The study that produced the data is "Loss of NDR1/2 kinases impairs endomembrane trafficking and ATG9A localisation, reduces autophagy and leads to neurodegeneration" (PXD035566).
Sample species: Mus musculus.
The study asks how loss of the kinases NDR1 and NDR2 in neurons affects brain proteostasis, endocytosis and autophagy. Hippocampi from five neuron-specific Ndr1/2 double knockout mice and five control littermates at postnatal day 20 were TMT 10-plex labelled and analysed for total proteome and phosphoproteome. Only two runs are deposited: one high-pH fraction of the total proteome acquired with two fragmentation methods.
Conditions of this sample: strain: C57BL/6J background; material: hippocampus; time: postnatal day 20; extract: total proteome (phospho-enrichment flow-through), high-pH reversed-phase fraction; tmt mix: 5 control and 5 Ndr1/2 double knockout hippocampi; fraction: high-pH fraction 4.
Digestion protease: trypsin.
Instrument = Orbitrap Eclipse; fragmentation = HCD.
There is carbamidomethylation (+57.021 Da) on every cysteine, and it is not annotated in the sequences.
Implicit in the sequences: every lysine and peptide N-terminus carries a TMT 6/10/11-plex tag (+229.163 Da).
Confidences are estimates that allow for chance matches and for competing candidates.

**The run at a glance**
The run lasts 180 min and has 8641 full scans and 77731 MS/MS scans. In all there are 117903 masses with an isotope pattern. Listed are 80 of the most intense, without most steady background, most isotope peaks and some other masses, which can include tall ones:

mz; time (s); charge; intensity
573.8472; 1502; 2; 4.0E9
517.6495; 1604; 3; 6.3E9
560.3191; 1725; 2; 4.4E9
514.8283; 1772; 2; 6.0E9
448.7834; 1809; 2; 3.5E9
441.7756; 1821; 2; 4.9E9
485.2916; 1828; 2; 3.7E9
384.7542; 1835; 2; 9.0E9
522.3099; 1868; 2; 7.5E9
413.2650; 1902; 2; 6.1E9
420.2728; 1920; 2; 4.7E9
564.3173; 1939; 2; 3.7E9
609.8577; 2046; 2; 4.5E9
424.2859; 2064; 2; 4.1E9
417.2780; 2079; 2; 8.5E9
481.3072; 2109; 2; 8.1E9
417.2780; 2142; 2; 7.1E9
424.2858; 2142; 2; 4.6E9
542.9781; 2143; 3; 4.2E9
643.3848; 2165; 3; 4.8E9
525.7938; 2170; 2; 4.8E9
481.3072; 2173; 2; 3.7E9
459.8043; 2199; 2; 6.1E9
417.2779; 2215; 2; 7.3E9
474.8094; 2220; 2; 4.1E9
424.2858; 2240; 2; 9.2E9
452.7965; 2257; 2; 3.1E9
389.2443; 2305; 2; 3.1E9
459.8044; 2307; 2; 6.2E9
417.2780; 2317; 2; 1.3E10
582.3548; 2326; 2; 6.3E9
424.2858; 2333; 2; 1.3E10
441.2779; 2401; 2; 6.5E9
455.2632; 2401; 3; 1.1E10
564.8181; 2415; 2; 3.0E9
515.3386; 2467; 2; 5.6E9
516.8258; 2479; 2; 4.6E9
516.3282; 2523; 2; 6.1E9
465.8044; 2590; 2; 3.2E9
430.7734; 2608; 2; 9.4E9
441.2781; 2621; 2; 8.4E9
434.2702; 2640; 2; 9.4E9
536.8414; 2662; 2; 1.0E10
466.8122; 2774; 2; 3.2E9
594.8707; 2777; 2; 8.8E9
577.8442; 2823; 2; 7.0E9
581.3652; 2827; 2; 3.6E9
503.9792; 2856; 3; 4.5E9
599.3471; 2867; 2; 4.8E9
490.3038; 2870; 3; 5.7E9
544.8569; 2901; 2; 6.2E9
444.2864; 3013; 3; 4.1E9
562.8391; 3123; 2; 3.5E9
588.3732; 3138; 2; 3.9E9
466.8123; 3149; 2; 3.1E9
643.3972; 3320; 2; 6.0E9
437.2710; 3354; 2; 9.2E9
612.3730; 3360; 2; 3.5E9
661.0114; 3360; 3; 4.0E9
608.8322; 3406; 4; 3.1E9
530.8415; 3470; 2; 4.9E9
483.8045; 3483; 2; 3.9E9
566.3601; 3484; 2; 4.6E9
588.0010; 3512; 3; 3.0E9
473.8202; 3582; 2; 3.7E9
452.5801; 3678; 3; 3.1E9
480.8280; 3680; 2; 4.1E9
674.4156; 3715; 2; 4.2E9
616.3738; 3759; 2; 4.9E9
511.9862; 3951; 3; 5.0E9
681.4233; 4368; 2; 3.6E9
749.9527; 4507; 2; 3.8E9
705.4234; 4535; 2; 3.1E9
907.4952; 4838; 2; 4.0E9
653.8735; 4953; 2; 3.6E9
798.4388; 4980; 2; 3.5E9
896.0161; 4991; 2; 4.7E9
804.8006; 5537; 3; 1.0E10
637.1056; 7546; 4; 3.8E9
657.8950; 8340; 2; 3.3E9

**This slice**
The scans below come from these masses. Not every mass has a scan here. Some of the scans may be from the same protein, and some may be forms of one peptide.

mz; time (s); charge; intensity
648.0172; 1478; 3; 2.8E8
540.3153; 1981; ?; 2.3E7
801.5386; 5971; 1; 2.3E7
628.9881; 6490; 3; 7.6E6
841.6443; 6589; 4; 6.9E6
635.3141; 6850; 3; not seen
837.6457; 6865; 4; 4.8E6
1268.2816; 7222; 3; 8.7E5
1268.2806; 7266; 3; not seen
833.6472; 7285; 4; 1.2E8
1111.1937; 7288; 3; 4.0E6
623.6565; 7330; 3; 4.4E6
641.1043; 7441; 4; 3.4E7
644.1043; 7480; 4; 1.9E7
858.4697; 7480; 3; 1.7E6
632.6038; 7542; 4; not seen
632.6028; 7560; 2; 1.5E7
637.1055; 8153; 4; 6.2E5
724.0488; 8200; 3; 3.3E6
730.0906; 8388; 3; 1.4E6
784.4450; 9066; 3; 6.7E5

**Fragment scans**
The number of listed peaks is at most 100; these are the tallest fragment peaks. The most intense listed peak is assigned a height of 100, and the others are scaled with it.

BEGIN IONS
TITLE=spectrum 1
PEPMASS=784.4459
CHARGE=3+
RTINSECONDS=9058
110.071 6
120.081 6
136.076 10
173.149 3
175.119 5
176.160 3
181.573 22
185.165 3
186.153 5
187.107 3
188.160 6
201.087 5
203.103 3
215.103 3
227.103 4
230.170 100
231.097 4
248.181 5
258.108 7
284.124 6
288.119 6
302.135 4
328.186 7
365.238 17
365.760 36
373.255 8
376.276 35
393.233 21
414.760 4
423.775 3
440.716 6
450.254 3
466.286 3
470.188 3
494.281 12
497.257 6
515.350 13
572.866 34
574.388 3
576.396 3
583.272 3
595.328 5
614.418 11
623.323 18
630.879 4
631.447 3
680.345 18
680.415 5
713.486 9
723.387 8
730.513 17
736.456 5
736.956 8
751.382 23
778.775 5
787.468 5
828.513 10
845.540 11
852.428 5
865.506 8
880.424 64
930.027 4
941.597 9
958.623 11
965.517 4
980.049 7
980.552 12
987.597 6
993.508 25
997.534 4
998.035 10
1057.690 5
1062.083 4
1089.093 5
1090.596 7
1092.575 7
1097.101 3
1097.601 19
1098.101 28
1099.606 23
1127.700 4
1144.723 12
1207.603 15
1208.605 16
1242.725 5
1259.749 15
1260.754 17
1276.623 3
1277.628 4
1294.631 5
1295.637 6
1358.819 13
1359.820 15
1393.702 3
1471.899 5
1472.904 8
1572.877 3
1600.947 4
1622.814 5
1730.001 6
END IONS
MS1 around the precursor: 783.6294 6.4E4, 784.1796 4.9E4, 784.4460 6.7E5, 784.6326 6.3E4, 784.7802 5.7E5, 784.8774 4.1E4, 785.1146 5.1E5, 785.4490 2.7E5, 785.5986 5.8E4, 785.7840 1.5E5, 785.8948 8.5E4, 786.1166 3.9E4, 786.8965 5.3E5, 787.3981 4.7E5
Proposed sequence: YTEGAELVDSVLDVVRK
ID confidence: 0.99
Not ruled out: none
Ions assigned: 136.076 = immonium Y, 187.107 = int SV, 201.087 = int AE, 203.103 = int TE-28, 215.103 = int VD, 230.170 = intact tag, 231.097 = int TE, 258.108 = int EGA, 284.124 = int VDS-18, 288.119 = int TEG, 302.135 = int VDS, 328.186 = int LVD, 365.238 = a(1), 365.760 = y(4)^2, 376.276 = y(1), 393.233 = b(1), 414.760 = y(5)-17^2, 466.286 = a(2), 494.281 = b(2), 515.350 = y(2)-17, 572.866 = y(8)^2, 595.328 = a(3), 614.418 = y(3)-17, 623.323 = b(3), 631.447 = y(3), 680.345 = b(4), 713.486 = y(4)-17, 723.387 = a(5), 730.513 = y(4), 736.456 = y(11)^2, 736.956 = y(11)^2+i, 751.382 = b(5), 778.775 = parent-17^3, 828.513 = y(5)-17, 845.540 = y(5), 852.428 = a(6), 880.424 = b(6), 941.597 = y(6)-17, 958.623 = y(6), 965.517 = a(7), 980.049 = y(16)^2, 980.552 = y(16)^2+i, 993.508 = b(7), 1057.690 = y(7), 1092.575 = b(8), 1127.700 = y(8)-17, 1144.723 = y(8), 1207.603 = b(9), 1208.605 = b(9)+i, 1242.725 = y(9)-17, 1259.749 = y(9), 1260.754 = y(9)+i, 1276.623 = b(10)-18, 1277.628 = b(10)-18+i, 1294.631 = b(10), 1295.637 = b(10)+i, 1358.819 = y(10), 1359.820 = y(10)+i, 1393.702 = b(11), 1471.899 = y(11), 1472.904 = y(11)+i, 1600.947 = y(12)

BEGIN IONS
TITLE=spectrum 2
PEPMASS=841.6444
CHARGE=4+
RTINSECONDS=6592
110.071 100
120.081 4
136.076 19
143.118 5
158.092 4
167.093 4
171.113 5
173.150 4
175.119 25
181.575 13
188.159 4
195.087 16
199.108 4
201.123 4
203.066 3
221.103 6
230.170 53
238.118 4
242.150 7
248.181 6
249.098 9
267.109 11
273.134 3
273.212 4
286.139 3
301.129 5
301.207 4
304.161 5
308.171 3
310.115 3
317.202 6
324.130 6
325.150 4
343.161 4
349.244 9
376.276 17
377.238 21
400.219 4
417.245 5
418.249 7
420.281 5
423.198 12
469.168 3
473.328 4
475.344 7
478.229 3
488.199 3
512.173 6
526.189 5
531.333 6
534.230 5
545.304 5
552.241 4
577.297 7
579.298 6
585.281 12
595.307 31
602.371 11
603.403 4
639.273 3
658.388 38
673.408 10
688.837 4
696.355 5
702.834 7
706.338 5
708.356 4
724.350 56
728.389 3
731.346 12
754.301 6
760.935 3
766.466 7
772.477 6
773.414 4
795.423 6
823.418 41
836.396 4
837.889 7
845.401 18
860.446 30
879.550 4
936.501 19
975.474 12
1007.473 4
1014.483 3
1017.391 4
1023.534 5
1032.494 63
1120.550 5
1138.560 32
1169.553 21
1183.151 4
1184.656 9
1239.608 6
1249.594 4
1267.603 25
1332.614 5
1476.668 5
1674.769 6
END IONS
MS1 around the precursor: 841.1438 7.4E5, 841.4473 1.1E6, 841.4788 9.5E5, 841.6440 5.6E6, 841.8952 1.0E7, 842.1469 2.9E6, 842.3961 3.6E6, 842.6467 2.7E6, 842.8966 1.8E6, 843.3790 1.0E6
Proposed sequence: FW(diox)EVISDEHGIDPTGSYHGDSDLQLER
ID confidence: 0.90
Not ruled out: none
Ions assigned: 110.071 = immonium H, 120.081 = immonium F, 136.076 = immonium Y, 143.118 = int GI-28, 158.092 = y(1)-17, 167.093 = int HG-28, 171.113 = int GI, 175.119 = y(1), 195.087 = int HG, 199.108 = int PT, 201.123 = int IS, 203.066 = int SD, 230.170 = intact tag, 242.150 = int LQ, 249.098 = int EH-18, 267.109 = int EH, 273.134 = int YH-28, 286.139 = int GID, 301.129 = int YH, 304.161 = y(2), 308.171 = int HGI, 310.115 = int HGD, 324.130 = int EHG, 343.161 = int PTGS, 349.244 = a(1), 377.238 = b(1), 400.219 = y(3)-17, 417.245 = y(3), 423.198 = int HGID, 469.168 = int SDEH, 545.304 = y(4), 577.297 = b(2)-18, 585.281 = y(10)^2, 595.307 = b(2), 658.388 = y(5), 696.355 = a(3), 702.834 = b(9)^2, 706.338 = b(3)-18, 724.350 = b(3), 731.346 = b(10)^2, 773.414 = y(6), 795.423 = a(4), 823.418 = b(4), 836.396 = b(12)-18^2, 837.889 = y(15)^2, 845.401 = b(12)^2, 860.446 = y(7), 936.501 = b(5), 975.474 = y(8), 1007.473 = b(16)-18^2, 1014.483 = y(9)-18, 1023.534 = b(6), 1032.494 = y(9), 1120.550 = b(7)-18, 1138.560 = b(7), 1169.553 = y(10), 1239.608 = a(8), 1249.594 = b(8)-18, 1267.603 = b(8), 1332.614 = y(11), 1476.668 = y(13), 1674.769 = y(15)

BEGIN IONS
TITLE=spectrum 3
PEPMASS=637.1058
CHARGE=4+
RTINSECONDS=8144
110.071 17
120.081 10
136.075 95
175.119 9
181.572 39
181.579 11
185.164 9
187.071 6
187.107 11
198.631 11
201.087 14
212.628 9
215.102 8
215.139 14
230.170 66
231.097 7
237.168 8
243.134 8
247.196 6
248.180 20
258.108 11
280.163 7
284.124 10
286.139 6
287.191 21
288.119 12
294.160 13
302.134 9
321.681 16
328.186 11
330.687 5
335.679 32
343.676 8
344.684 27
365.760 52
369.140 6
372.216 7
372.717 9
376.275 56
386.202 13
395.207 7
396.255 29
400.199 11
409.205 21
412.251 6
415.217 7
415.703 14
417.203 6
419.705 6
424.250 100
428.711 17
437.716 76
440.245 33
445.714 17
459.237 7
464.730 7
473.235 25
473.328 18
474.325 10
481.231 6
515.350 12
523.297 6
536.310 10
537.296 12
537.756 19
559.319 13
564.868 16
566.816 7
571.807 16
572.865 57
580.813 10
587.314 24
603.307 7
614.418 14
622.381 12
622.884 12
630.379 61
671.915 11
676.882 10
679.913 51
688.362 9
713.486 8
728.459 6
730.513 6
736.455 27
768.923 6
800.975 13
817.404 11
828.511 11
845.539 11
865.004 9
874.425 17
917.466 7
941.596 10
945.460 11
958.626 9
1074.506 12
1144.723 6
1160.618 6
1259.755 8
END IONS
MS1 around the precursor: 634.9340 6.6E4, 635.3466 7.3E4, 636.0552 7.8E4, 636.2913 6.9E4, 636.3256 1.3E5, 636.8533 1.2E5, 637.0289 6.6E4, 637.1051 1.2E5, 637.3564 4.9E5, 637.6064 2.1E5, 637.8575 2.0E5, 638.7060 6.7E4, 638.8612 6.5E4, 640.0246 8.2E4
Compared with scan 1, the neutral mass is about 194.08 Da heavier. Recurring here: that scan's y(4), y(4)^2, y(5), y(6), y(8), y(8)^2, y(9) and y(11)^2. Moved by the same mass: that scan's b(1) to 587.314 (b(3) here), b(2) to 688.362 (b(4) here), b(3) to 817.404 (b(5) here), b(4) to 874.425 (b(6) here), b(5) to 945.460 (b(7) here).
Proposed sequence: GHYTEGAELVDSVLDVVRK
ID confidence: 0.99
Not ruled out: none
Ions assigned: 110.071 = immonium H, 136.075 = immonium Y, 187.071 = int EG, 187.107 = int SV, 201.087 = int AE, 212.628 = b(2)^2, 215.102 = int VD, 215.139 = int EL-28, 230.170 = intact tag, 231.097 = int TE, 243.134 = int EL, 258.108 = int EGA, 284.124 = int VDS-18, 287.191 = b(1), 288.119 = int TEG, 294.160 = b(3)^2, 302.134 = int VDS, 328.186 = int LVD, 335.679 = b(4)-18^2, 344.684 = b(4)^2, 365.760 = y(4)^2, 376.275 = y(1), 396.255 = a(2), 400.199 = b(5)-18^2, 409.205 = b(5)^2, 415.217 = int LVDS, 424.250 = b(2), 428.711 = b(6)-18^2, 437.716 = b(6)^2, 473.235 = b(7)^2, 515.350 = y(2)-17, 537.756 = b(8)^2, 559.319 = a(3), 572.865 = y(8)^2, 587.314 = b(3), 614.418 = y(3)-17, 630.379 = y(9)^2, 679.913 = y(10)^2, 688.362 = b(4), 713.486 = y(4)-17, 730.513 = y(4), 736.455 = y(11)^2, 800.975 = y(12)^2, 817.404 = b(5), 828.511 = y(5)-17, 845.539 = y(5), 865.004 = y(14)^2, 874.425 = b(6), 917.466 = a(7), 941.596 = y(6)-17, 945.460 = b(7), 958.626 = y(6), 1074.506 = b(8), 1144.723 = y(8), 1259.755 = y(9)

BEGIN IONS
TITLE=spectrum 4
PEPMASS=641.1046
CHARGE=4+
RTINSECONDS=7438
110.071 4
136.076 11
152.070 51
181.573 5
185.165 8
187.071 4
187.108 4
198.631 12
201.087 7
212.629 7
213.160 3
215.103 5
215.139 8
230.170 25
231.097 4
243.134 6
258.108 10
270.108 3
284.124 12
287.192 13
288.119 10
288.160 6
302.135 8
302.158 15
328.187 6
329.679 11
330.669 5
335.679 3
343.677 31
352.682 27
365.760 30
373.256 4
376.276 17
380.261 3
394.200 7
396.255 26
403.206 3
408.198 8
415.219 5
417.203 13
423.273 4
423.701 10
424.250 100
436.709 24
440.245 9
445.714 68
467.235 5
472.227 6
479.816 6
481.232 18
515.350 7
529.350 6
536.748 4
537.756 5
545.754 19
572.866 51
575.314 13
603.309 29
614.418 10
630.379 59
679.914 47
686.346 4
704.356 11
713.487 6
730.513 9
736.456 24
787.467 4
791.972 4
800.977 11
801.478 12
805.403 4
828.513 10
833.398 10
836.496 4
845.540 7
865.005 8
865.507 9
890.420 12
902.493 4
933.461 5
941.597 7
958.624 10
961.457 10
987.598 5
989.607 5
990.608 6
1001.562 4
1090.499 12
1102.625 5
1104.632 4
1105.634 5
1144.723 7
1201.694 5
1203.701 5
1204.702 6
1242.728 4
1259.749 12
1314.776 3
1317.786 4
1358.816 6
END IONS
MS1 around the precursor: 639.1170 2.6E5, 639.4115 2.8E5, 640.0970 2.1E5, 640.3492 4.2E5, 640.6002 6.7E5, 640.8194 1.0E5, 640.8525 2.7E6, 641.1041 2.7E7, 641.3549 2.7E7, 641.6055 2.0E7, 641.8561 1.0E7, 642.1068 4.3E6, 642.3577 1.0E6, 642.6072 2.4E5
Against scan 3, this peptide measures about 16.00 Da heavier. Shared peaks include that scan's y(8), y(8)^2, y(9), y(9)^2, y(10)^2, y(11)^2, y(12)^2 and y(14)^2. Shifted by that mass, divided by the ion's charge: that scan's b(2) to 440.245, b(3) to 603.309, b(3)^2 to 302.158, b(4) to 704.356, b(4)^2 to 352.682.
Proposed sequence: GH(ox)YTEGAELVDSVLDVVRK
ID confidence: 0.65
Not ruled out: none
Ions assigned: 110.071 = immonium H, 136.076 = immonium Y, 185.165 = int LV-28, 187.071 = int EG, 187.108 = int SV, 201.087 = int AE, 213.160 = int LV, 215.103 = int VD, 215.139 = int EL-28, 230.170 = intact tag, 231.097 = int TE, 243.134 = int EL, 258.108 = int EGA, 270.108 = int TEG-18, 284.124 = int VDS-18, 287.192 = b(1), 288.119 = int TEG, 302.135 = int VDS, 302.158 = b(3)^2, 328.187 = int LVD, 343.677 = b(4)-18^2, 352.682 = b(4)^2, 365.760 = y(4)^2, 376.276 = y(1), 408.198 = b(5)-18^2, 415.219 = int LVDS, 417.203 = b(5)^2, 423.273 = y(5)^2, 436.709 = b(6)-18^2, 440.245 = b(2), 445.714 = b(6)^2, 472.227 = b(7)-18^2, 479.816 = y(6)^2, 481.232 = b(7)^2, 515.350 = y(2)-17, 529.350 = y(7)^2, 536.748 = b(8)-18^2, 545.754 = b(8)^2, 572.866 = y(8)^2, 575.314 = a(3), 603.309 = b(3), 614.418 = y(3)-17, 630.379 = y(9)^2, 679.914 = y(10)^2, 686.346 = b(4)-18, 704.356 = b(4), 713.487 = y(4)-17, 730.513 = y(4), 736.456 = y(11)^2, 791.972 = y(12)-18^2, 800.977 = y(12)^2, 801.478 = y(12)^2+i, 805.403 = a(5), 828.513 = y(5)-17, 833.398 = b(5), 836.496 = y(13)^2, 845.540 = y(5), 865.005 = y(14)^2, 865.507 = y(14)^2+i, 890.420 = b(6), 933.461 = a(7), 941.597 = y(6)-17, 958.624 = y(6), 961.457 = b(7), 1090.499 = b(8), 1144.723 = y(8), 1242.728 = y(9)-17, 1259.749 = y(9), 1358.816 = y(10)

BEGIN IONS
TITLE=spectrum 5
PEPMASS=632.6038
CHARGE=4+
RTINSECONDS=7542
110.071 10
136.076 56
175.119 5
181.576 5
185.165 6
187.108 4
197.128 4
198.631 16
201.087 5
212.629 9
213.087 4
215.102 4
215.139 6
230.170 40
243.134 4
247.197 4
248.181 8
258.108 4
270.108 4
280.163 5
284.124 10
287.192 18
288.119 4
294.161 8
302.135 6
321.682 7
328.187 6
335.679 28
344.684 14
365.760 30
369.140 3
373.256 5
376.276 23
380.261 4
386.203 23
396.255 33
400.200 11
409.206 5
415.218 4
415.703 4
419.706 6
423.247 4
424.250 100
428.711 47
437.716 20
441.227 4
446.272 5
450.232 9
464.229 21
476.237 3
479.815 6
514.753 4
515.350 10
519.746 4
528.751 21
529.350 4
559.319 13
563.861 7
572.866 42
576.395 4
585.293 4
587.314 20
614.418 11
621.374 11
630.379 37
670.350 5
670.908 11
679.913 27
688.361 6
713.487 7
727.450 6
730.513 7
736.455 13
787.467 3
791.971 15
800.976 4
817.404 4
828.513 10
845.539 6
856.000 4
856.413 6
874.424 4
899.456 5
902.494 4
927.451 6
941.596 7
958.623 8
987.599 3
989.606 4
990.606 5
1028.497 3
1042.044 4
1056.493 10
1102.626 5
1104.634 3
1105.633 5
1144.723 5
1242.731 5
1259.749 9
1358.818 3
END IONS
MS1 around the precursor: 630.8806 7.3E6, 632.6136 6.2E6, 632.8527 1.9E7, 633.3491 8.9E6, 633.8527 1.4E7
Proposed sequence: GHYTEGAE(-h2o)LVDSVLDVVRK
ID confidence: 0.35
Not ruled out: GHYTE(-h2o)GAELVDSVLDVVRK (0.05)
These differ only in where the modification sits.
Ions assigned under the best match: 110.071 = immonium H, 136.076 = immonium Y, 187.108 = int SV, 212.629 = b(2)^2, 215.102 = int VD, 230.170 = intact tag, 258.108 = int EGA, 270.108 = int TEG-18, 284.124 = int VDS-18, 287.192 = b(1), 288.119 = int TEG, 294.161 = b(3)^2, 302.135 = int VDS, 328.187 = int LVD, 335.679 = b(4)-18^2, 344.684 = b(4)^2, 365.760 = y(4)^2, 369.140 = int EGAE(-h2o), 376.276 = y(1), 396.255 = a(2), 400.200 = b(5)-18^2, 409.206 = b(5)^2, 415.218 = int LVDS, 424.250 = b(2), 428.711 = b(6)-18^2, 437.716 = b(6)^2, 464.229 = b(7)-18^2, 479.815 = y(6)^2, 515.350 = y(2)-17, 519.746 = b(8)-18^2, 528.751 = b(8)^2, 529.350 = y(7)^2, 559.319 = a(3), 563.861 = y(8)-18^2, 572.866 = y(8)^2, 585.293 = b(9)^2, 587.314 = b(3), 614.418 = y(3)-17, 621.374 = y(9)-18^2, 630.379 = y(9)^2, 670.350 = b(4)-18, 670.908 = y(10)-18^2, 679.913 = y(10)^2, 688.361 = b(4), 713.487 = y(4)-17, 727.450 = y(11)-18^2, 730.513 = y(4), 736.455 = y(11)^2, 791.971 = y(12)^2, 817.404 = b(5), 828.513 = y(5)-17, 845.539 = y(5), 856.000 = y(14)^2, 856.413 = b(6)-18, 874.424 = b(6), 927.451 = b(7)-18, 941.596 = y(6)-17, 958.623 = y(6), 1028.497 = a(8), 1056.493 = b(8), 1144.723 = y(8), 1242.731 = y(9)-17, 1259.749 = y(9), 1358.818 = y(10)

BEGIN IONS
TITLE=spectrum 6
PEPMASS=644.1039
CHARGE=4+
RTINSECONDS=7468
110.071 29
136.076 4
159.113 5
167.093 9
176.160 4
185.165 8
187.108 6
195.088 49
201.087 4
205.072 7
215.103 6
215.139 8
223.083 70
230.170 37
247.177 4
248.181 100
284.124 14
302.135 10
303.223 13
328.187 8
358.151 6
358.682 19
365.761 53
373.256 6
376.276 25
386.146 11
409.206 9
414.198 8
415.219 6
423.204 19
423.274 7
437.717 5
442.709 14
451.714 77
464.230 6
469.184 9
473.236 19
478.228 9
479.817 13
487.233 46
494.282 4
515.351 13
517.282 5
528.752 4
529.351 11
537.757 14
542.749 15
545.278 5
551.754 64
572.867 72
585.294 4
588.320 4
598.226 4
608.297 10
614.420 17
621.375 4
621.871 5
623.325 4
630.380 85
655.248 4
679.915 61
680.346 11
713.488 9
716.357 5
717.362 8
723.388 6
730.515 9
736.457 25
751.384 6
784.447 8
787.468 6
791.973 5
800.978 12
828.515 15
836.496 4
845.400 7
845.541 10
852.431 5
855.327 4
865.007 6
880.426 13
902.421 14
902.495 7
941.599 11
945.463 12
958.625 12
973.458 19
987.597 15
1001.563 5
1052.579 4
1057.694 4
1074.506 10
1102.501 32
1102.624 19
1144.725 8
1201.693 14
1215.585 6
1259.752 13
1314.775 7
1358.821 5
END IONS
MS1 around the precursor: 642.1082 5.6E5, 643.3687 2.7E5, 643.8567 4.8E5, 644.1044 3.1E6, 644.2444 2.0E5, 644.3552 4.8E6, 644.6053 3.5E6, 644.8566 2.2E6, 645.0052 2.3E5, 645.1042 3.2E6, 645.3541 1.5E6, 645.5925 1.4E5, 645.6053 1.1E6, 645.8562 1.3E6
Relative to scan 3, this peptide measures about 27.99 Da heavier. Shared peaks include scan 3's y(8), y(8)^2, y(9), y(9)^2, y(10)^2, y(11)^2, y(12)^2 and y(14)^2. Shifted by that mass, divided by the ion's charge: that scan's b(4) to 716.357, b(4)^2 to 358.682, b(5) to 845.400, b(5)^2 to 423.204, b(6) to 902.421.
Proposed sequence: GHYT(fo)EGAELVDSVLDVVRK
ID confidence: 0.85
Not ruled out: none
Ions assigned: 110.071 = immonium H, 136.076 = immonium Y, 159.113 = int SV-28, 187.108 = int SV, 201.087 = int AE, 215.103 = int VD, 230.170 = intact tag, 284.124 = int VDS-18, 302.135 = int VDS, 328.187 = int LVD, 358.682 = b(4)^2, 365.761 = y(4)^2, 376.276 = y(1), 414.198 = b(5)-18^2, 415.219 = int LVDS, 423.204 = b(5)^2, 423.274 = y(5)^2, 442.709 = b(6)-18^2, 451.714 = b(6)^2, 478.228 = b(7)-18^2, 479.817 = y(6)^2, 487.233 = b(7)^2, 515.351 = y(2)-17, 529.351 = y(7)^2, 542.749 = b(8)-18^2, 551.754 = b(8)^2, 572.867 = y(8)^2, 608.297 = b(9)^2, 614.420 = y(3)-17, 621.375 = y(9)-18^2, 621.871 = y(9)-17^2, 630.380 = y(9)^2, 679.915 = y(10)^2, 713.488 = y(4)-17, 716.357 = b(4), 730.515 = y(4), 736.457 = y(11)^2, 791.973 = y(12)-18^2, 800.978 = y(12)^2, 828.515 = y(5)-17, 836.496 = y(13)^2, 845.400 = b(5), 845.541 = y(5), 865.007 = y(14)^2, 902.421 = b(6), 941.599 = y(6)-17, 945.463 = a(7), 958.625 = y(6), 973.458 = b(7), 1057.694 = y(7), 1074.506 = a(8), 1102.501 = b(8), 1144.725 = y(8), 1215.585 = b(9), 1259.752 = y(9), 1358.821 = y(10)

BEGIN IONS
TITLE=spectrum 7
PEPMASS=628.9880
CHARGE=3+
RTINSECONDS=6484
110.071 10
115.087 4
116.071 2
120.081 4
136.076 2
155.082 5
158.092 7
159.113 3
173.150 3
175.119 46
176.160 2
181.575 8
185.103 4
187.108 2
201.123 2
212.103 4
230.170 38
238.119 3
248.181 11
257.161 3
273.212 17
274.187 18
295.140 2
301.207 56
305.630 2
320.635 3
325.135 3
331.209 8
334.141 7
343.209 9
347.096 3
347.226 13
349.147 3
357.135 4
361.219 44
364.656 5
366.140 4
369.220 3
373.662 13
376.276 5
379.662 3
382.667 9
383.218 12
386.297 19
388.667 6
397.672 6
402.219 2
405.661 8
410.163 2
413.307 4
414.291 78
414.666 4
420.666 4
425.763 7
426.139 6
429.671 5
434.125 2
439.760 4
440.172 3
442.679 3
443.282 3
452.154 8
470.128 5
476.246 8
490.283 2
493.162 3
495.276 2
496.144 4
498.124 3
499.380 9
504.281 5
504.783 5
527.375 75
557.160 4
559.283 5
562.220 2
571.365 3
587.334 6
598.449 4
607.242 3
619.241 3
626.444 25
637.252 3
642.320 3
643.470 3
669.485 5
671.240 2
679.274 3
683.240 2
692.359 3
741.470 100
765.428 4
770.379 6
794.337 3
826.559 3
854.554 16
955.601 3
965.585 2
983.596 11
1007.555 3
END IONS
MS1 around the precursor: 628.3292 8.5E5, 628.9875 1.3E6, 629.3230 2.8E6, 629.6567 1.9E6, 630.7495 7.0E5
Proposed sequence: AILVDLEPGTM(ox)DSVR, carrying an aluminium ion in place of three protons (+23.958 Da) at an undetermined site
ID confidence: 0.65
Not ruled out: AILVDLEP(ox)GTMDSVR + an aluminium ion in place of three protons (+23.958 Da) (site open) (0.20)
These differ only in where the modification sits.
Ions assigned under the best match: 155.082 = int PG, 158.092 = y(1)-17, 159.113 = int SV-28, 175.119 = y(1), 187.108 = int SV, 230.170 = intact tag, 257.161 = y(2)-17, 273.212 = a(1), 274.187 = y(2), 301.207 = b(1), 343.209 = y(3)-18, 361.219 = y(3), 382.667 = y(7)-17^2, 386.297 = a(2), 414.291 = b(2), 476.246 = y(4), 499.380 = a(3), 527.375 = b(3), 559.283 = y(5)-64, 598.449 = a(4), 626.444 = b(4), 765.428 = b(5), 1007.555 = b(7)

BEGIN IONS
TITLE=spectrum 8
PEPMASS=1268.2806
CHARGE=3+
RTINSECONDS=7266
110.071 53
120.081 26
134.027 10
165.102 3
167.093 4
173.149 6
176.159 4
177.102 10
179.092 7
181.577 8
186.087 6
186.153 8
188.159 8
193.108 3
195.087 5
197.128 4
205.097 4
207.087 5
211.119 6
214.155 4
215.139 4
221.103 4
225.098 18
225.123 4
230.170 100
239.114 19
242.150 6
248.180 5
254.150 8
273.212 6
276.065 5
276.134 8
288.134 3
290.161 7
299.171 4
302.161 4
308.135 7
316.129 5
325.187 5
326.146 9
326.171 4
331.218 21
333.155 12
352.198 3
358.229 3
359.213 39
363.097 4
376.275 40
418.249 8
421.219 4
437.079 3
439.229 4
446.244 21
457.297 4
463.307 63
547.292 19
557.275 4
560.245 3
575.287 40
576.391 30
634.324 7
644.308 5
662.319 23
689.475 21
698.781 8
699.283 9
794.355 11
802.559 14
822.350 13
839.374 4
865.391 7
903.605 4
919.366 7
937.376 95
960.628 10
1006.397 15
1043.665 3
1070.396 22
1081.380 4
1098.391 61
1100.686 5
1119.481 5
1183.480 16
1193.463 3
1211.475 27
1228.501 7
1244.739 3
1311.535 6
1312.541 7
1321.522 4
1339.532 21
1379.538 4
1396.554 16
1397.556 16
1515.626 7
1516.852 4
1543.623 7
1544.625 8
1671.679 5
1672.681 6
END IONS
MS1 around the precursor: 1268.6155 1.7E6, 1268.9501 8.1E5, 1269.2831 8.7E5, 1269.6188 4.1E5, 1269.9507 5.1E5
Proposed sequence: ESESCDCLQ(deam)GFQLTHSLGGGTGSGM(ox)GTLLISK
ID confidence: 0.30
Not ruled out: none
Ions assigned: 110.071 = immonium H, 120.081 = immonium F, 177.102 = int GF-28, 197.128 = int LT-18, 205.097 = int GF, 207.087 = int HS-18, 211.119 = int TH-28, 214.155 = int QL-28, 215.139 = int LT, 221.103 = int TH-18, 225.098 = int HS, 230.170 = intact tag, 239.114 = int TH, 242.150 = int QL, 276.065 = int CD, 276.134 = int FQ, 308.135 = int THS-18, 326.146 = int THS, 331.218 = a(1), 333.155 = int GFQ, 352.198 = int LTH, 359.213 = b(1), 363.097 = int SCD, 376.275 = y(1), 418.249 = a(2), 439.229 = int LTHS, 446.244 = b(2), 463.307 = y(2), 547.292 = a(3), 557.275 = b(3)-18, 575.287 = b(3), 576.391 = y(3), 634.324 = a(4), 644.308 = b(4)-18, 662.319 = b(4), 689.475 = y(4), 794.355 = a(5), 802.559 = y(5), 822.350 = b(5), 903.605 = y(6), 919.366 = b(6)-18, 937.376 = b(6), 960.628 = y(7), 1043.665 = y(8)-64, 1100.686 = y(9)-64, 1244.739 = y(11)-64, 1311.535 = a(9), 1312.541 = a(9)+i, 1321.522 = b(9)-18, 1339.532 = b(9), 1379.538 = b(10)-17, 1396.554 = b(10), 1397.556 = b(10)+i, 1515.626 = a(11), 1516.852 = y(15)-64, 1543.623 = b(11), 1544.625 = b(11)+i, 1671.679 = b(12), 1672.681 = b(12)+i

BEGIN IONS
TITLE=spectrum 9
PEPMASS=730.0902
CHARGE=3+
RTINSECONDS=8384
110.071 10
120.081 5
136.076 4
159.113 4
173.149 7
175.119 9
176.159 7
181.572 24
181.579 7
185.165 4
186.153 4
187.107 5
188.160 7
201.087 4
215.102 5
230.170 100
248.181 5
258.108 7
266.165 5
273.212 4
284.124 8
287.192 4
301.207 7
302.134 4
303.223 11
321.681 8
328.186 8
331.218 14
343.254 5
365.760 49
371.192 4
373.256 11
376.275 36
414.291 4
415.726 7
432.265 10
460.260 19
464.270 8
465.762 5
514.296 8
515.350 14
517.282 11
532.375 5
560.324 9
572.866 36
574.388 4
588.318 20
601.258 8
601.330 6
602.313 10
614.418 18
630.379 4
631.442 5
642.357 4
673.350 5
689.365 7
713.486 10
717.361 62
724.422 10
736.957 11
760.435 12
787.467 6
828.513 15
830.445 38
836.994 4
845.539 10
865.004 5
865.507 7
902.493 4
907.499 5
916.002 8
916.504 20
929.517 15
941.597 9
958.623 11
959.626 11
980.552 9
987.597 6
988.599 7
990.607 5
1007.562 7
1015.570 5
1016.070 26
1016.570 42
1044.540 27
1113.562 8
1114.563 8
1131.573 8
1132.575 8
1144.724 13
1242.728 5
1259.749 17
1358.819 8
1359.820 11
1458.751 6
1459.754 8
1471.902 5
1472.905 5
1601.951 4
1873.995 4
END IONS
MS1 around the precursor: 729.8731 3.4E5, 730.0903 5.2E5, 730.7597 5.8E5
Relative to scan 1, this peptide measures about 163.07 Da lighter. Recurring here: scan 1's y(4)^2, y(5), y(6), y(8), y(8)^2, y(9), y(10) and y(11). Shifted by that mass: that scan's b(2) to 331.218 (b(1) here), b(3) to 460.260 (b(2) here), b(4) to 517.282 (b(3) here), b(5) to 588.318 (b(4) here), b(6) to 717.361 (b(5) here).
Proposed sequence: TEGAELVDSVLDVVRK
ID confidence: 0.99
Not ruled out: none
Ions assigned: 159.113 = int SV-28, 187.107 = int SV, 201.087 = int AE, 215.102 = int VD, 230.170 = intact tag, 258.108 = int EGA, 284.124 = int VDS-18, 302.134 = int VDS, 303.223 = a(1), 328.186 = int LVD, 331.218 = b(1), 365.760 = y(4)^2, 371.192 = int GAEL, 376.275 = y(1), 432.265 = a(2), 460.260 = b(2), 515.350 = y(2)-17, 517.282 = b(3), 532.375 = y(2), 560.324 = a(4), 572.866 = y(8)^2, 588.318 = b(4), 614.418 = y(3)-17, 630.379 = y(9)^2, 631.442 = y(3), 689.365 = a(5), 713.486 = y(4)-17, 717.361 = b(5), 724.422 = parent-17^3, 828.513 = y(5)-17, 830.445 = b(6), 845.539 = y(5), 865.004 = y(14)^2, 865.507 = y(14)^2+i, 929.517 = b(7), 941.597 = y(6)-17, 958.623 = y(6), 959.626 = y(6)+i, 1044.540 = b(8), 1113.562 = b(9)-18, 1114.563 = b(9)-18+i, 1131.573 = b(9), 1132.575 = b(9)+i, 1144.724 = y(8), 1242.728 = y(9)-17, 1259.749 = y(9), 1358.819 = y(10), 1359.820 = y(10)+i, 1458.751 = b(12), 1459.754 = b(12)+i, 1471.902 = y(11), 1472.905 = y(11)+i

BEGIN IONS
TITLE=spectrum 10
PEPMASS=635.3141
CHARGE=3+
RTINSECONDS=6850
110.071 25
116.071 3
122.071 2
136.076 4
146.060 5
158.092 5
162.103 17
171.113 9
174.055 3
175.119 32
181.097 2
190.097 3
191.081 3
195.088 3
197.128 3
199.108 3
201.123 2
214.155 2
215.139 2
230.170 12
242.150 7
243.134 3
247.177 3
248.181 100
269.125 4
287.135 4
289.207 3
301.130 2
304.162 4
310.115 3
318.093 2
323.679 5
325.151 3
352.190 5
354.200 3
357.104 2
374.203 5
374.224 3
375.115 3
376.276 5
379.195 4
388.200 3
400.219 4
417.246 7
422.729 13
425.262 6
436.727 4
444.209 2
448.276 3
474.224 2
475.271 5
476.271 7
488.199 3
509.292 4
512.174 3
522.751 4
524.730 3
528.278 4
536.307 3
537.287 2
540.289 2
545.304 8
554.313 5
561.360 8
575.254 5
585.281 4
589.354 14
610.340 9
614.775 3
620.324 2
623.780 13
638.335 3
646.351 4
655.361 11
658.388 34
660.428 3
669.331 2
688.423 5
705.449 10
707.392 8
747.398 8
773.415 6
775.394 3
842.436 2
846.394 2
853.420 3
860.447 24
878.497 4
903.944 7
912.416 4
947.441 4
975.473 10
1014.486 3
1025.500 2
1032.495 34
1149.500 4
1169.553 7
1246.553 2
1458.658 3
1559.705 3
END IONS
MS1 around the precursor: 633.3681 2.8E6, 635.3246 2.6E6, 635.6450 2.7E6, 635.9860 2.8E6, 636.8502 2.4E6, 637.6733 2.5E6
Relative to scan 2, the neutral mass is about 1459.63 Da lighter. The peaks in common include scan 2's y(4), y(5), y(6), y(7), y(8), y(9), y(10) and y(10)^2.
Proposed sequence: PTGSYHGDSDLQLER
ID confidence: 0.99
Not ruled out: none
Ions assigned: 110.071 = immonium H, 136.076 = immonium Y, 158.092 = y(1)-17, 175.119 = y(1), 230.170 = intact tag, 287.135 = y(2)-17, 304.162 = y(2), 310.115 = int HGD, 318.093 = int DSD, 375.115 = int GDSD, 400.219 = y(3)-17, 417.246 = y(3), 436.727 = b(6)^2, 444.209 = int SDLQ, 522.751 = b(8)^2, 528.278 = y(4)-17, 545.304 = y(4), 554.313 = b(4)-18, 585.281 = y(10)^2, 614.775 = b(10)-18^2, 623.780 = b(10)^2, 658.388 = y(5), 773.415 = y(6), 842.436 = y(7)-18, 860.447 = y(7), 975.473 = y(8), 1014.486 = y(9)-18, 1032.495 = y(9), 1169.553 = y(10), 1246.553 = b(10), 1458.658 = y(13)-18, 1559.705 = y(14)-18

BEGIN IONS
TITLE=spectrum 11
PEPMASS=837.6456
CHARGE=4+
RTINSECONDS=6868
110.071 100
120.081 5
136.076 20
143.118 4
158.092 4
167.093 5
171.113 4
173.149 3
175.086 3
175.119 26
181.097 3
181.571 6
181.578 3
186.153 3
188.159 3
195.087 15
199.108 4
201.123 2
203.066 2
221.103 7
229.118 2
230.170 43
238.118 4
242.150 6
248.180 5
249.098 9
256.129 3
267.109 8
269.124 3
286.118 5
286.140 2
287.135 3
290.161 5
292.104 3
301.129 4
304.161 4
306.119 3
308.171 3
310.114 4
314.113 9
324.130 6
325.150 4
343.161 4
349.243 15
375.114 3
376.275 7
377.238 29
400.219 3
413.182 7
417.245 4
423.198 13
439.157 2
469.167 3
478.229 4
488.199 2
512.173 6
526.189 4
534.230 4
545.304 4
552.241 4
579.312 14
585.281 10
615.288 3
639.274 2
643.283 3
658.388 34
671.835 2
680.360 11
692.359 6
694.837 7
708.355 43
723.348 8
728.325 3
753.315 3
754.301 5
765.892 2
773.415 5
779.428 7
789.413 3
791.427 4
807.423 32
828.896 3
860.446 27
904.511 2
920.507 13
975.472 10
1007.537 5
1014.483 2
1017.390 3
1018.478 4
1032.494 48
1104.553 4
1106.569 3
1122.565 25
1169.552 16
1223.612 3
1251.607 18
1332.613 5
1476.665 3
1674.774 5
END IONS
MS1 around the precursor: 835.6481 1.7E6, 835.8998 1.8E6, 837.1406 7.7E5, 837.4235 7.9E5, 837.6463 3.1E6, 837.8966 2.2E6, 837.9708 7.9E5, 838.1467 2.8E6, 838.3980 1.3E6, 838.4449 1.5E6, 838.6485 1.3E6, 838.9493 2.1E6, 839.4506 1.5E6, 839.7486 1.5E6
Against scan 2, this peptide measures about 16.00 Da lighter. Shared peaks include that scan's y(7), y(8), y(9), y(10), y(10)^2, y(11), y(13) and y(15). Moved by the same mass: that scan's b(2) to 579.312, b(3) to 708.355, b(4) to 807.423, b(5) to 920.507, b(6) to 1007.537.
Proposed sequence: FW(ox)EVISDEHGIDPTGSYHGDSDLQLER
ID confidence: 0.90
Not ruled out: none
Ions assigned: 110.071 = immonium H, 120.081 = immonium F, 136.076 = immonium Y, 143.118 = int GI-28, 158.092 = y(1)-17, 167.093 = int HG-28, 171.113 = int GI, 175.119 = y(1), 181.097 = int PT-18, 195.087 = int HG, 199.108 = int PT, 201.123 = int IS, 203.066 = int SD, 229.118 = int EV, 230.170 = intact tag, 238.118 = int PTG-18, 242.150 = int LQ, 249.098 = int EH-18, 256.129 = int PTG, 267.109 = int EH, 286.140 = int GID, 287.135 = y(2)-17, 301.129 = int YH, 304.161 = y(2), 306.119 = int EHG-18, 308.171 = int HGI, 310.114 = int HGD, 324.130 = int EHG, 343.161 = int PTGS, 349.243 = a(1), 375.114 = int GDSD, 377.238 = b(1), 400.219 = y(3)-17, 417.245 = y(3), 423.198 = int HGID, 439.157 = int DEHG, 469.167 = int SDEH, 545.304 = y(4), 579.312 = b(2), 585.281 = y(10)^2, 643.283 = int PTGSYH, 658.388 = y(5), 680.360 = a(3), 694.837 = b(9)^2, 708.355 = b(3), 723.348 = b(10)^2, 773.415 = y(6), 779.428 = a(4), 789.413 = b(4)-18, 807.423 = b(4), 860.446 = y(7), 920.507 = b(5), 975.472 = y(8), 1007.537 = b(6), 1014.483 = y(9)-18, 1032.494 = y(9), 1104.553 = b(7)-18, 1122.565 = b(7), 1169.552 = y(10), 1223.612 = a(8), 1251.607 = b(8), 1332.613 = y(11), 1476.665 = y(13), 1674.774 = y(15)

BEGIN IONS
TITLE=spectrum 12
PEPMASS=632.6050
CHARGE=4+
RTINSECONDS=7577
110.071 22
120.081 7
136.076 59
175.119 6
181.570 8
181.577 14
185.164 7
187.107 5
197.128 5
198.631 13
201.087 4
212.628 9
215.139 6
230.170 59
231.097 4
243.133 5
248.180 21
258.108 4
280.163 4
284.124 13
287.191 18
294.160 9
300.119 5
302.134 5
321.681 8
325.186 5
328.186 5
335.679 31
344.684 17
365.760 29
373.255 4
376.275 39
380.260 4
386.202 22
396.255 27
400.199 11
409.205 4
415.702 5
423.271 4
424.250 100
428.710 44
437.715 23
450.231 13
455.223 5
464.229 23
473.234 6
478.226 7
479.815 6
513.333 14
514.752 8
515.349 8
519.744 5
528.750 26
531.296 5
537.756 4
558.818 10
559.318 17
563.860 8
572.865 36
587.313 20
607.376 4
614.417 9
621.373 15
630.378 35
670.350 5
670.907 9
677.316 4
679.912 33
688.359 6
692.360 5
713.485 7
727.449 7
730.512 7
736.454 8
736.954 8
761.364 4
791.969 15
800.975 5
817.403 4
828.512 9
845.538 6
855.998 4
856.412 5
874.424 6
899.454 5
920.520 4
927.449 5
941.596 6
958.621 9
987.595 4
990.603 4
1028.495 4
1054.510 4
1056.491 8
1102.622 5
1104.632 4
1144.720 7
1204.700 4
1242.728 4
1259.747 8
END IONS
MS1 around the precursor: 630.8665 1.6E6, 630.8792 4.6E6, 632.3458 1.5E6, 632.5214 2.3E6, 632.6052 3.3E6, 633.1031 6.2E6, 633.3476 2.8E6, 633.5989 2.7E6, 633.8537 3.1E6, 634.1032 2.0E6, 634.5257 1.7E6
Against scan 3, this peptide measures about 18.00 Da lighter. Shared peaks include that scan's y(5), y(6), y(8), y(8)^2, y(9), y(9)^2, y(10)^2 and y(11)^2. Moved by the same mass, divided by the ion's charge: that scan's b(8) to 1056.491, b(8)^2 to 528.750, y(12)^2 to 791.969, y(14)^2 to 855.998.
Proposed sequence: GHYTEGAE(-h2o)LVDSVLDVVRK
ID confidence: 0.75
Not ruled out: none
Ions assigned: 110.071 = immonium H, 136.076 = immonium Y, 187.107 = int SV, 212.628 = b(2)^2, 230.170 = intact tag, 231.097 = int TE, 258.108 = int EGA, 284.124 = int VDS-18, 287.191 = b(1), 294.160 = b(3)^2, 302.134 = int VDS, 328.186 = int LVD, 335.679 = b(4)-18^2, 344.684 = b(4)^2, 365.760 = y(4)^2, 376.275 = y(1), 396.255 = a(2), 400.199 = b(5)-18^2, 409.205 = b(5)^2, 423.271 = y(5)^2, 424.250 = b(2), 428.710 = b(6)-18^2, 437.715 = b(6)^2, 464.229 = b(7)-18^2, 473.234 = b(7)^2, 479.815 = y(6)^2, 515.349 = y(2)-17, 519.744 = b(8)-18^2, 528.750 = b(8)^2, 559.318 = a(3), 563.860 = y(8)-18^2, 572.865 = y(8)^2, 587.313 = b(3), 614.417 = y(3)-17, 621.373 = y(9)-18^2, 630.378 = y(9)^2, 670.350 = b(4)-18, 670.907 = y(10)-18^2, 679.912 = y(10)^2, 688.359 = b(4), 713.485 = y(4)-17, 727.449 = y(11)-18^2, 730.512 = y(4), 736.454 = y(11)^2, 736.954 = y(11)^2+i, 791.969 = y(12)^2, 817.403 = b(5), 828.512 = y(5)-17, 845.538 = y(5), 855.998 = y(14)^2, 856.412 = b(6)-18, 874.424 = b(6), 920.520 = y(15)^2, 927.449 = b(7)-18, 941.596 = y(6)-17, 958.621 = y(6), 1028.495 = a(8), 1056.491 = b(8), 1144.720 = y(8), 1242.728 = y(9)-17, 1259.747 = y(9)

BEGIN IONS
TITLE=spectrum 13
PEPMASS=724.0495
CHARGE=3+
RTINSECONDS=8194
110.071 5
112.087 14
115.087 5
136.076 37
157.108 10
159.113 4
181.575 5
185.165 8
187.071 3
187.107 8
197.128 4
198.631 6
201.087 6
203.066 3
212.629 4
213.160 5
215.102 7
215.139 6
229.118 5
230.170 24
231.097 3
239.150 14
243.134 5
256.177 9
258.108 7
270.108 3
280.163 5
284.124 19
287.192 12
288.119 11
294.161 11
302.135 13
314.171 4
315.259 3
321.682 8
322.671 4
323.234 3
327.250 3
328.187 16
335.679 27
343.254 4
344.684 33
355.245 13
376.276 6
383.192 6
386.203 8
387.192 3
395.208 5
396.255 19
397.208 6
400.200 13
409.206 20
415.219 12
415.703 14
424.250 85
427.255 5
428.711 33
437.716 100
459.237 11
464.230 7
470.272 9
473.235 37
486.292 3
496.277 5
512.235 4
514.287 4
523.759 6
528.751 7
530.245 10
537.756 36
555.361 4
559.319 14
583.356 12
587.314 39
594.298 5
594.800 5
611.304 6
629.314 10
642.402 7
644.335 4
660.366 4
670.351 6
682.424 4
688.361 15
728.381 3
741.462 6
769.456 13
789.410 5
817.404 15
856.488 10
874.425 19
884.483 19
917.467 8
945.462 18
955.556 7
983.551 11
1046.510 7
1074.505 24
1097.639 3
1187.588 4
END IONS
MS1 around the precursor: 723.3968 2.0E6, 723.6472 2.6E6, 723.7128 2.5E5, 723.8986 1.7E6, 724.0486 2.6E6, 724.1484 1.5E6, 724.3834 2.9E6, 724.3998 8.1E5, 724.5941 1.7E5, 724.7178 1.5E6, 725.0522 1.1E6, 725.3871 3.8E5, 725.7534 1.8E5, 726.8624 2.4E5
Proposed sequence: unidentified

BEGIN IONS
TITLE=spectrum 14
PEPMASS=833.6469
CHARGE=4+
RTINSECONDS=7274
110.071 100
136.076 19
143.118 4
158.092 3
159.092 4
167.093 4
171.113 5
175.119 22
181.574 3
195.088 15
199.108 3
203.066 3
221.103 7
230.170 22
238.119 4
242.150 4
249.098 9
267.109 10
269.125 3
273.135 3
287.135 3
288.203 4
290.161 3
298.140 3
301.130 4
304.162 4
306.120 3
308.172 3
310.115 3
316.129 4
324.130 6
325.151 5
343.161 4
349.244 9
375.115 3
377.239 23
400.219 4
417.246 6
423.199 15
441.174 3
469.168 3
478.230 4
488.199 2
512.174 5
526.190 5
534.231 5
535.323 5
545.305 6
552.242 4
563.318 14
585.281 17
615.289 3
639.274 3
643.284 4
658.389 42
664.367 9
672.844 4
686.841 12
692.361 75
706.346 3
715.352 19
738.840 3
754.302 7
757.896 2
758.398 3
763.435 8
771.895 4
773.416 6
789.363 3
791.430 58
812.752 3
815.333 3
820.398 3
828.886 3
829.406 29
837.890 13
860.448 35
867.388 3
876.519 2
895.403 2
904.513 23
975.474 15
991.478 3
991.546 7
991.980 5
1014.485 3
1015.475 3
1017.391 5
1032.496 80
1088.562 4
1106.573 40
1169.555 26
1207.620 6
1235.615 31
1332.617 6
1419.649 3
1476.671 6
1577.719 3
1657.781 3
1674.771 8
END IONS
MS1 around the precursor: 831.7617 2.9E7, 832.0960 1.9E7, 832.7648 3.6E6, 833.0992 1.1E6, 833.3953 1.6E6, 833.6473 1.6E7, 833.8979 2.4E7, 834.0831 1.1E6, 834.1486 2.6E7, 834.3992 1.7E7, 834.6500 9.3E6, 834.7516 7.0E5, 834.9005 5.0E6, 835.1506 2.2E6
Relative to scan 11, the neutral mass is about 15.99 Da lighter. The peaks in common include scan 11's y(7), y(8), y(9), y(10), y(10)^2, y(11), y(13) and y(15). Shifted by that mass: scan 11's b(2) to 563.318, b(3) to 692.361, b(4) to 791.430, b(5) to 904.513, b(6) to 991.546.
Proposed sequence: FWEVISDEHGIDPTGSYHGDSDLQLER
ID confidence: 0.99
Not ruled out: none
Ions assigned: 110.071 = immonium H, 136.076 = immonium Y, 143.118 = int GI-28, 158.092 = y(1)-17, 159.092 = immonium W, 167.093 = int HG-28, 171.113 = int GI, 175.119 = y(1), 195.088 = int HG, 199.108 = int PT, 203.066 = int SD, 230.170 = intact tag, 242.150 = int LQ, 249.098 = int EH-18, 267.109 = int EH, 273.135 = int YH-28, 287.135 = y(2)-17, 301.130 = int YH, 304.162 = y(2), 306.120 = int EHG-18, 308.172 = int HGI, 310.115 = int HGD, 316.129 = int WE, 324.130 = int EHG, 343.161 = int PTGS, 349.244 = a(1), 375.115 = int GDSD, 377.239 = b(1), 400.219 = y(3)-17, 417.246 = y(3), 423.199 = int HGID, 469.168 = int SDEH, 535.323 = a(2), 545.305 = y(4), 563.318 = b(2), 585.281 = y(10)^2, 643.284 = int PTGSYH, 658.389 = y(5), 664.367 = a(3), 686.841 = b(9)^2, 692.361 = b(3), 706.346 = b(10)-18^2, 715.352 = b(10)^2, 738.840 = y(13)^2, 763.435 = a(4), 771.895 = b(11)^2, 773.416 = y(6), 789.363 = y(14)^2, 791.430 = b(4), 820.398 = b(12)-18^2, 828.886 = y(15)-18^2, 829.406 = b(12)^2, 837.890 = y(15)^2, 860.448 = y(7), 876.519 = a(5), 895.403 = y(16)^2, 904.513 = b(5), 975.474 = y(8), 991.478 = b(16)-18^2, 991.546 = b(6), 991.980 = b(16)-18^2+i, 1014.485 = y(9)-18, 1015.475 = y(9)-17, 1032.496 = y(9), 1088.562 = b(7)-18, 1106.573 = b(7), 1169.555 = y(10), 1207.620 = a(8), 1235.615 = b(8), 1332.617 = y(11), 1419.649 = y(12), 1476.671 = y(13), 1577.719 = y(14), 1674.771 = y(15)

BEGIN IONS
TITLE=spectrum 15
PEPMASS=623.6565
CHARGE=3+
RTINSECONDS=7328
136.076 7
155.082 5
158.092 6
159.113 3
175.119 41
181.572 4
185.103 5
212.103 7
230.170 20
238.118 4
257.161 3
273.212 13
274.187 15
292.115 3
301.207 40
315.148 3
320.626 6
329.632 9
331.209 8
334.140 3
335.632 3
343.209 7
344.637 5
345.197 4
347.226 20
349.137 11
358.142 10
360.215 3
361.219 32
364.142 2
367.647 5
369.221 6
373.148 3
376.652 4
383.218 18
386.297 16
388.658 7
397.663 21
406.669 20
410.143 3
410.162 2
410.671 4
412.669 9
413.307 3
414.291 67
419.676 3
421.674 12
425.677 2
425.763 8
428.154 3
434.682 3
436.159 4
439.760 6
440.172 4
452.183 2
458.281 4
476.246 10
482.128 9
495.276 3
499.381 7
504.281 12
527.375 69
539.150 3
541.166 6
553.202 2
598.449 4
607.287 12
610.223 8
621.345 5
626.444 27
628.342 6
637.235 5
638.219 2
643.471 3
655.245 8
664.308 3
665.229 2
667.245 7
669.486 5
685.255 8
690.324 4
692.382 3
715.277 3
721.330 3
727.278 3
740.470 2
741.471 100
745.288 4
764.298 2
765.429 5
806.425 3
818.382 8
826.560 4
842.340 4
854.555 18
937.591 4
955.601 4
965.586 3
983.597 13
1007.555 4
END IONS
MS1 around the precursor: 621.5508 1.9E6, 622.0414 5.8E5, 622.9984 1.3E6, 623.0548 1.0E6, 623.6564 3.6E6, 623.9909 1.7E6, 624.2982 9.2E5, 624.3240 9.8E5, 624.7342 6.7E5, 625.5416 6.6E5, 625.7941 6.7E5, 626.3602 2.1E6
Proposed sequence: AILVDLEPGTMDSVR with an aluminium ion in place of three protons (+23.958 Da); the site is not settled
ID confidence: 0.90
Not ruled out: none
Ions assigned: 158.092 = y(1)-17, 175.119 = y(1), 230.170 = intact tag, 257.161 = y(2)-17, 273.212 = a(1), 274.187 = y(2), 301.207 = b(1), 343.209 = y(3)-18, 361.219 = y(3), 386.297 = a(2), 414.291 = b(2), 476.246 = y(4), 499.381 = a(3), 527.375 = b(3), 598.449 = a(4), 607.287 = y(5), 626.444 = b(4), 690.324 = y(6)-18, 765.429 = b(5), 1007.555 = b(7)

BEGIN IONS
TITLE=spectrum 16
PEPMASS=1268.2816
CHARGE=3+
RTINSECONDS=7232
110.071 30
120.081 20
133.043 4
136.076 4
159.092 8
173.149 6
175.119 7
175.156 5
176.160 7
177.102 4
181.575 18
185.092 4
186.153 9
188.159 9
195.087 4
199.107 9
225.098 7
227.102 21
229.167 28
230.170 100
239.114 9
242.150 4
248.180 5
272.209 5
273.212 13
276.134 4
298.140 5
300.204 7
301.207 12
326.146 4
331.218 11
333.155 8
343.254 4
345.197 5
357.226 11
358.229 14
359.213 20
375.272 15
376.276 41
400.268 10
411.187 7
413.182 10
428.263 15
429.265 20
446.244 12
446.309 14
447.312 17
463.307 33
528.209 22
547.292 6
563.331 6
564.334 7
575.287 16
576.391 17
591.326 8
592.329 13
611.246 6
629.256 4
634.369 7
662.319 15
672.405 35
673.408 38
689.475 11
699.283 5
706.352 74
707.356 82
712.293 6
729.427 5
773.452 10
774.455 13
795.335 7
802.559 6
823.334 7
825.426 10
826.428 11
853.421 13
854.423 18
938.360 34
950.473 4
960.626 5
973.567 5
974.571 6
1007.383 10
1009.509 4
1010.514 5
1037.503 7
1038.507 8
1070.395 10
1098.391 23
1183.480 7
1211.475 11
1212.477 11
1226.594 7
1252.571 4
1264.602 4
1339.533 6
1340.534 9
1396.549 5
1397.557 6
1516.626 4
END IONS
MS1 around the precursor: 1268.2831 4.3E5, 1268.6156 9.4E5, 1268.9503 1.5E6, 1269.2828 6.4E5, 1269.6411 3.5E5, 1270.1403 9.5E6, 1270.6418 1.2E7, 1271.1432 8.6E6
Proposed sequence: no peptide assigned

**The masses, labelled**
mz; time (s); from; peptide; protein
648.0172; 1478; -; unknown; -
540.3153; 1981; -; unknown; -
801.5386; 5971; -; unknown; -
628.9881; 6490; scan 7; AILVDLEPGTM(ox)DSVR + an aluminium ion in place of three protons (+23.958 Da) (site open) (site uncertain); Tubb2b (or a close relative)
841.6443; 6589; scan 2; FW(diox)EVISDEHGIDPTGSYHGDSDLQLER; Tubb2b (or a close relative)
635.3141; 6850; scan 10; PTGSYHGDSDLQLER; Tubb2b (or a close relative)
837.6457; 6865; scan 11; FW(ox)EVISDEHGIDPTGSYHGDSDLQLER; Tubb2b (or a close relative)
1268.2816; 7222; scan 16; unknown; -
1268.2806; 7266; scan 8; ESESCDCLQ(deam)GFQLTHSLGGGTGSGM(ox)GTLLISK (only a guess); Tubb2b (or a close relative), if the peptide is right
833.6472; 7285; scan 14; FWEVISDEHGIDPTGSYHGDSDLQLER; Tubb2b (or a close relative)
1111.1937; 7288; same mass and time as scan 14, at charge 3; FWEVISDEHGIDPTGSYHGDSDLQLER; Tubb2b (or a close relative)
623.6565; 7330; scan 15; AILVDLEPGTMDSVR with an aluminium ion in place of three protons (+23.958 Da); the site is not settled; Tubb2b (or a close relative)
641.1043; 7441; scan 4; GH(ox)YTEGAELVDSVLDVVRK (uncertain); Tubb2b (or a close relative), if the peptide is right
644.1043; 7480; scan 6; GHYT(fo)EGAELVDSVLDVVRK; Tubb2b (or a close relative)
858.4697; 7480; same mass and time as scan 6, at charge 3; GHYT(fo)EGAELVDSVLDVVRK; Tubb2b (or a close relative)
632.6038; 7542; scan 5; GHYTEGAE(-h2o)LVDSVLDVVRK (only a guess); Tubb2b (or a close relative), if the peptide is right
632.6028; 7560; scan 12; GHYTEGAE(-h2o)LVDSVLDVVRK (uncertain); Tubb2b (or a close relative), if the peptide is right
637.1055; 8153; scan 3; GHYTEGAELVDSVLDVVRK; Tubb2b (or a close relative)
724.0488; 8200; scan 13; unknown; -
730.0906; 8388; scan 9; TEGAELVDSVLDVVRK; Tubb2b (or a close relative)
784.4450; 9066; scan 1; YTEGAELVDSVLDVVRK; Tubb2b (or a close relative)

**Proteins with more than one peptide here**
- Scans 1, 2, 3, 6, 7, 9, 10, 11, 14 and 15: 6 peptides of Tubulin beta-2B chain (Tubb2b, Q9CWF2). These scans cover residues 20-46, 63-77 and 104-122 of its 445 residues. Each could also come from a close relative. Scans 4, 5, 8 and 12 may belong here too.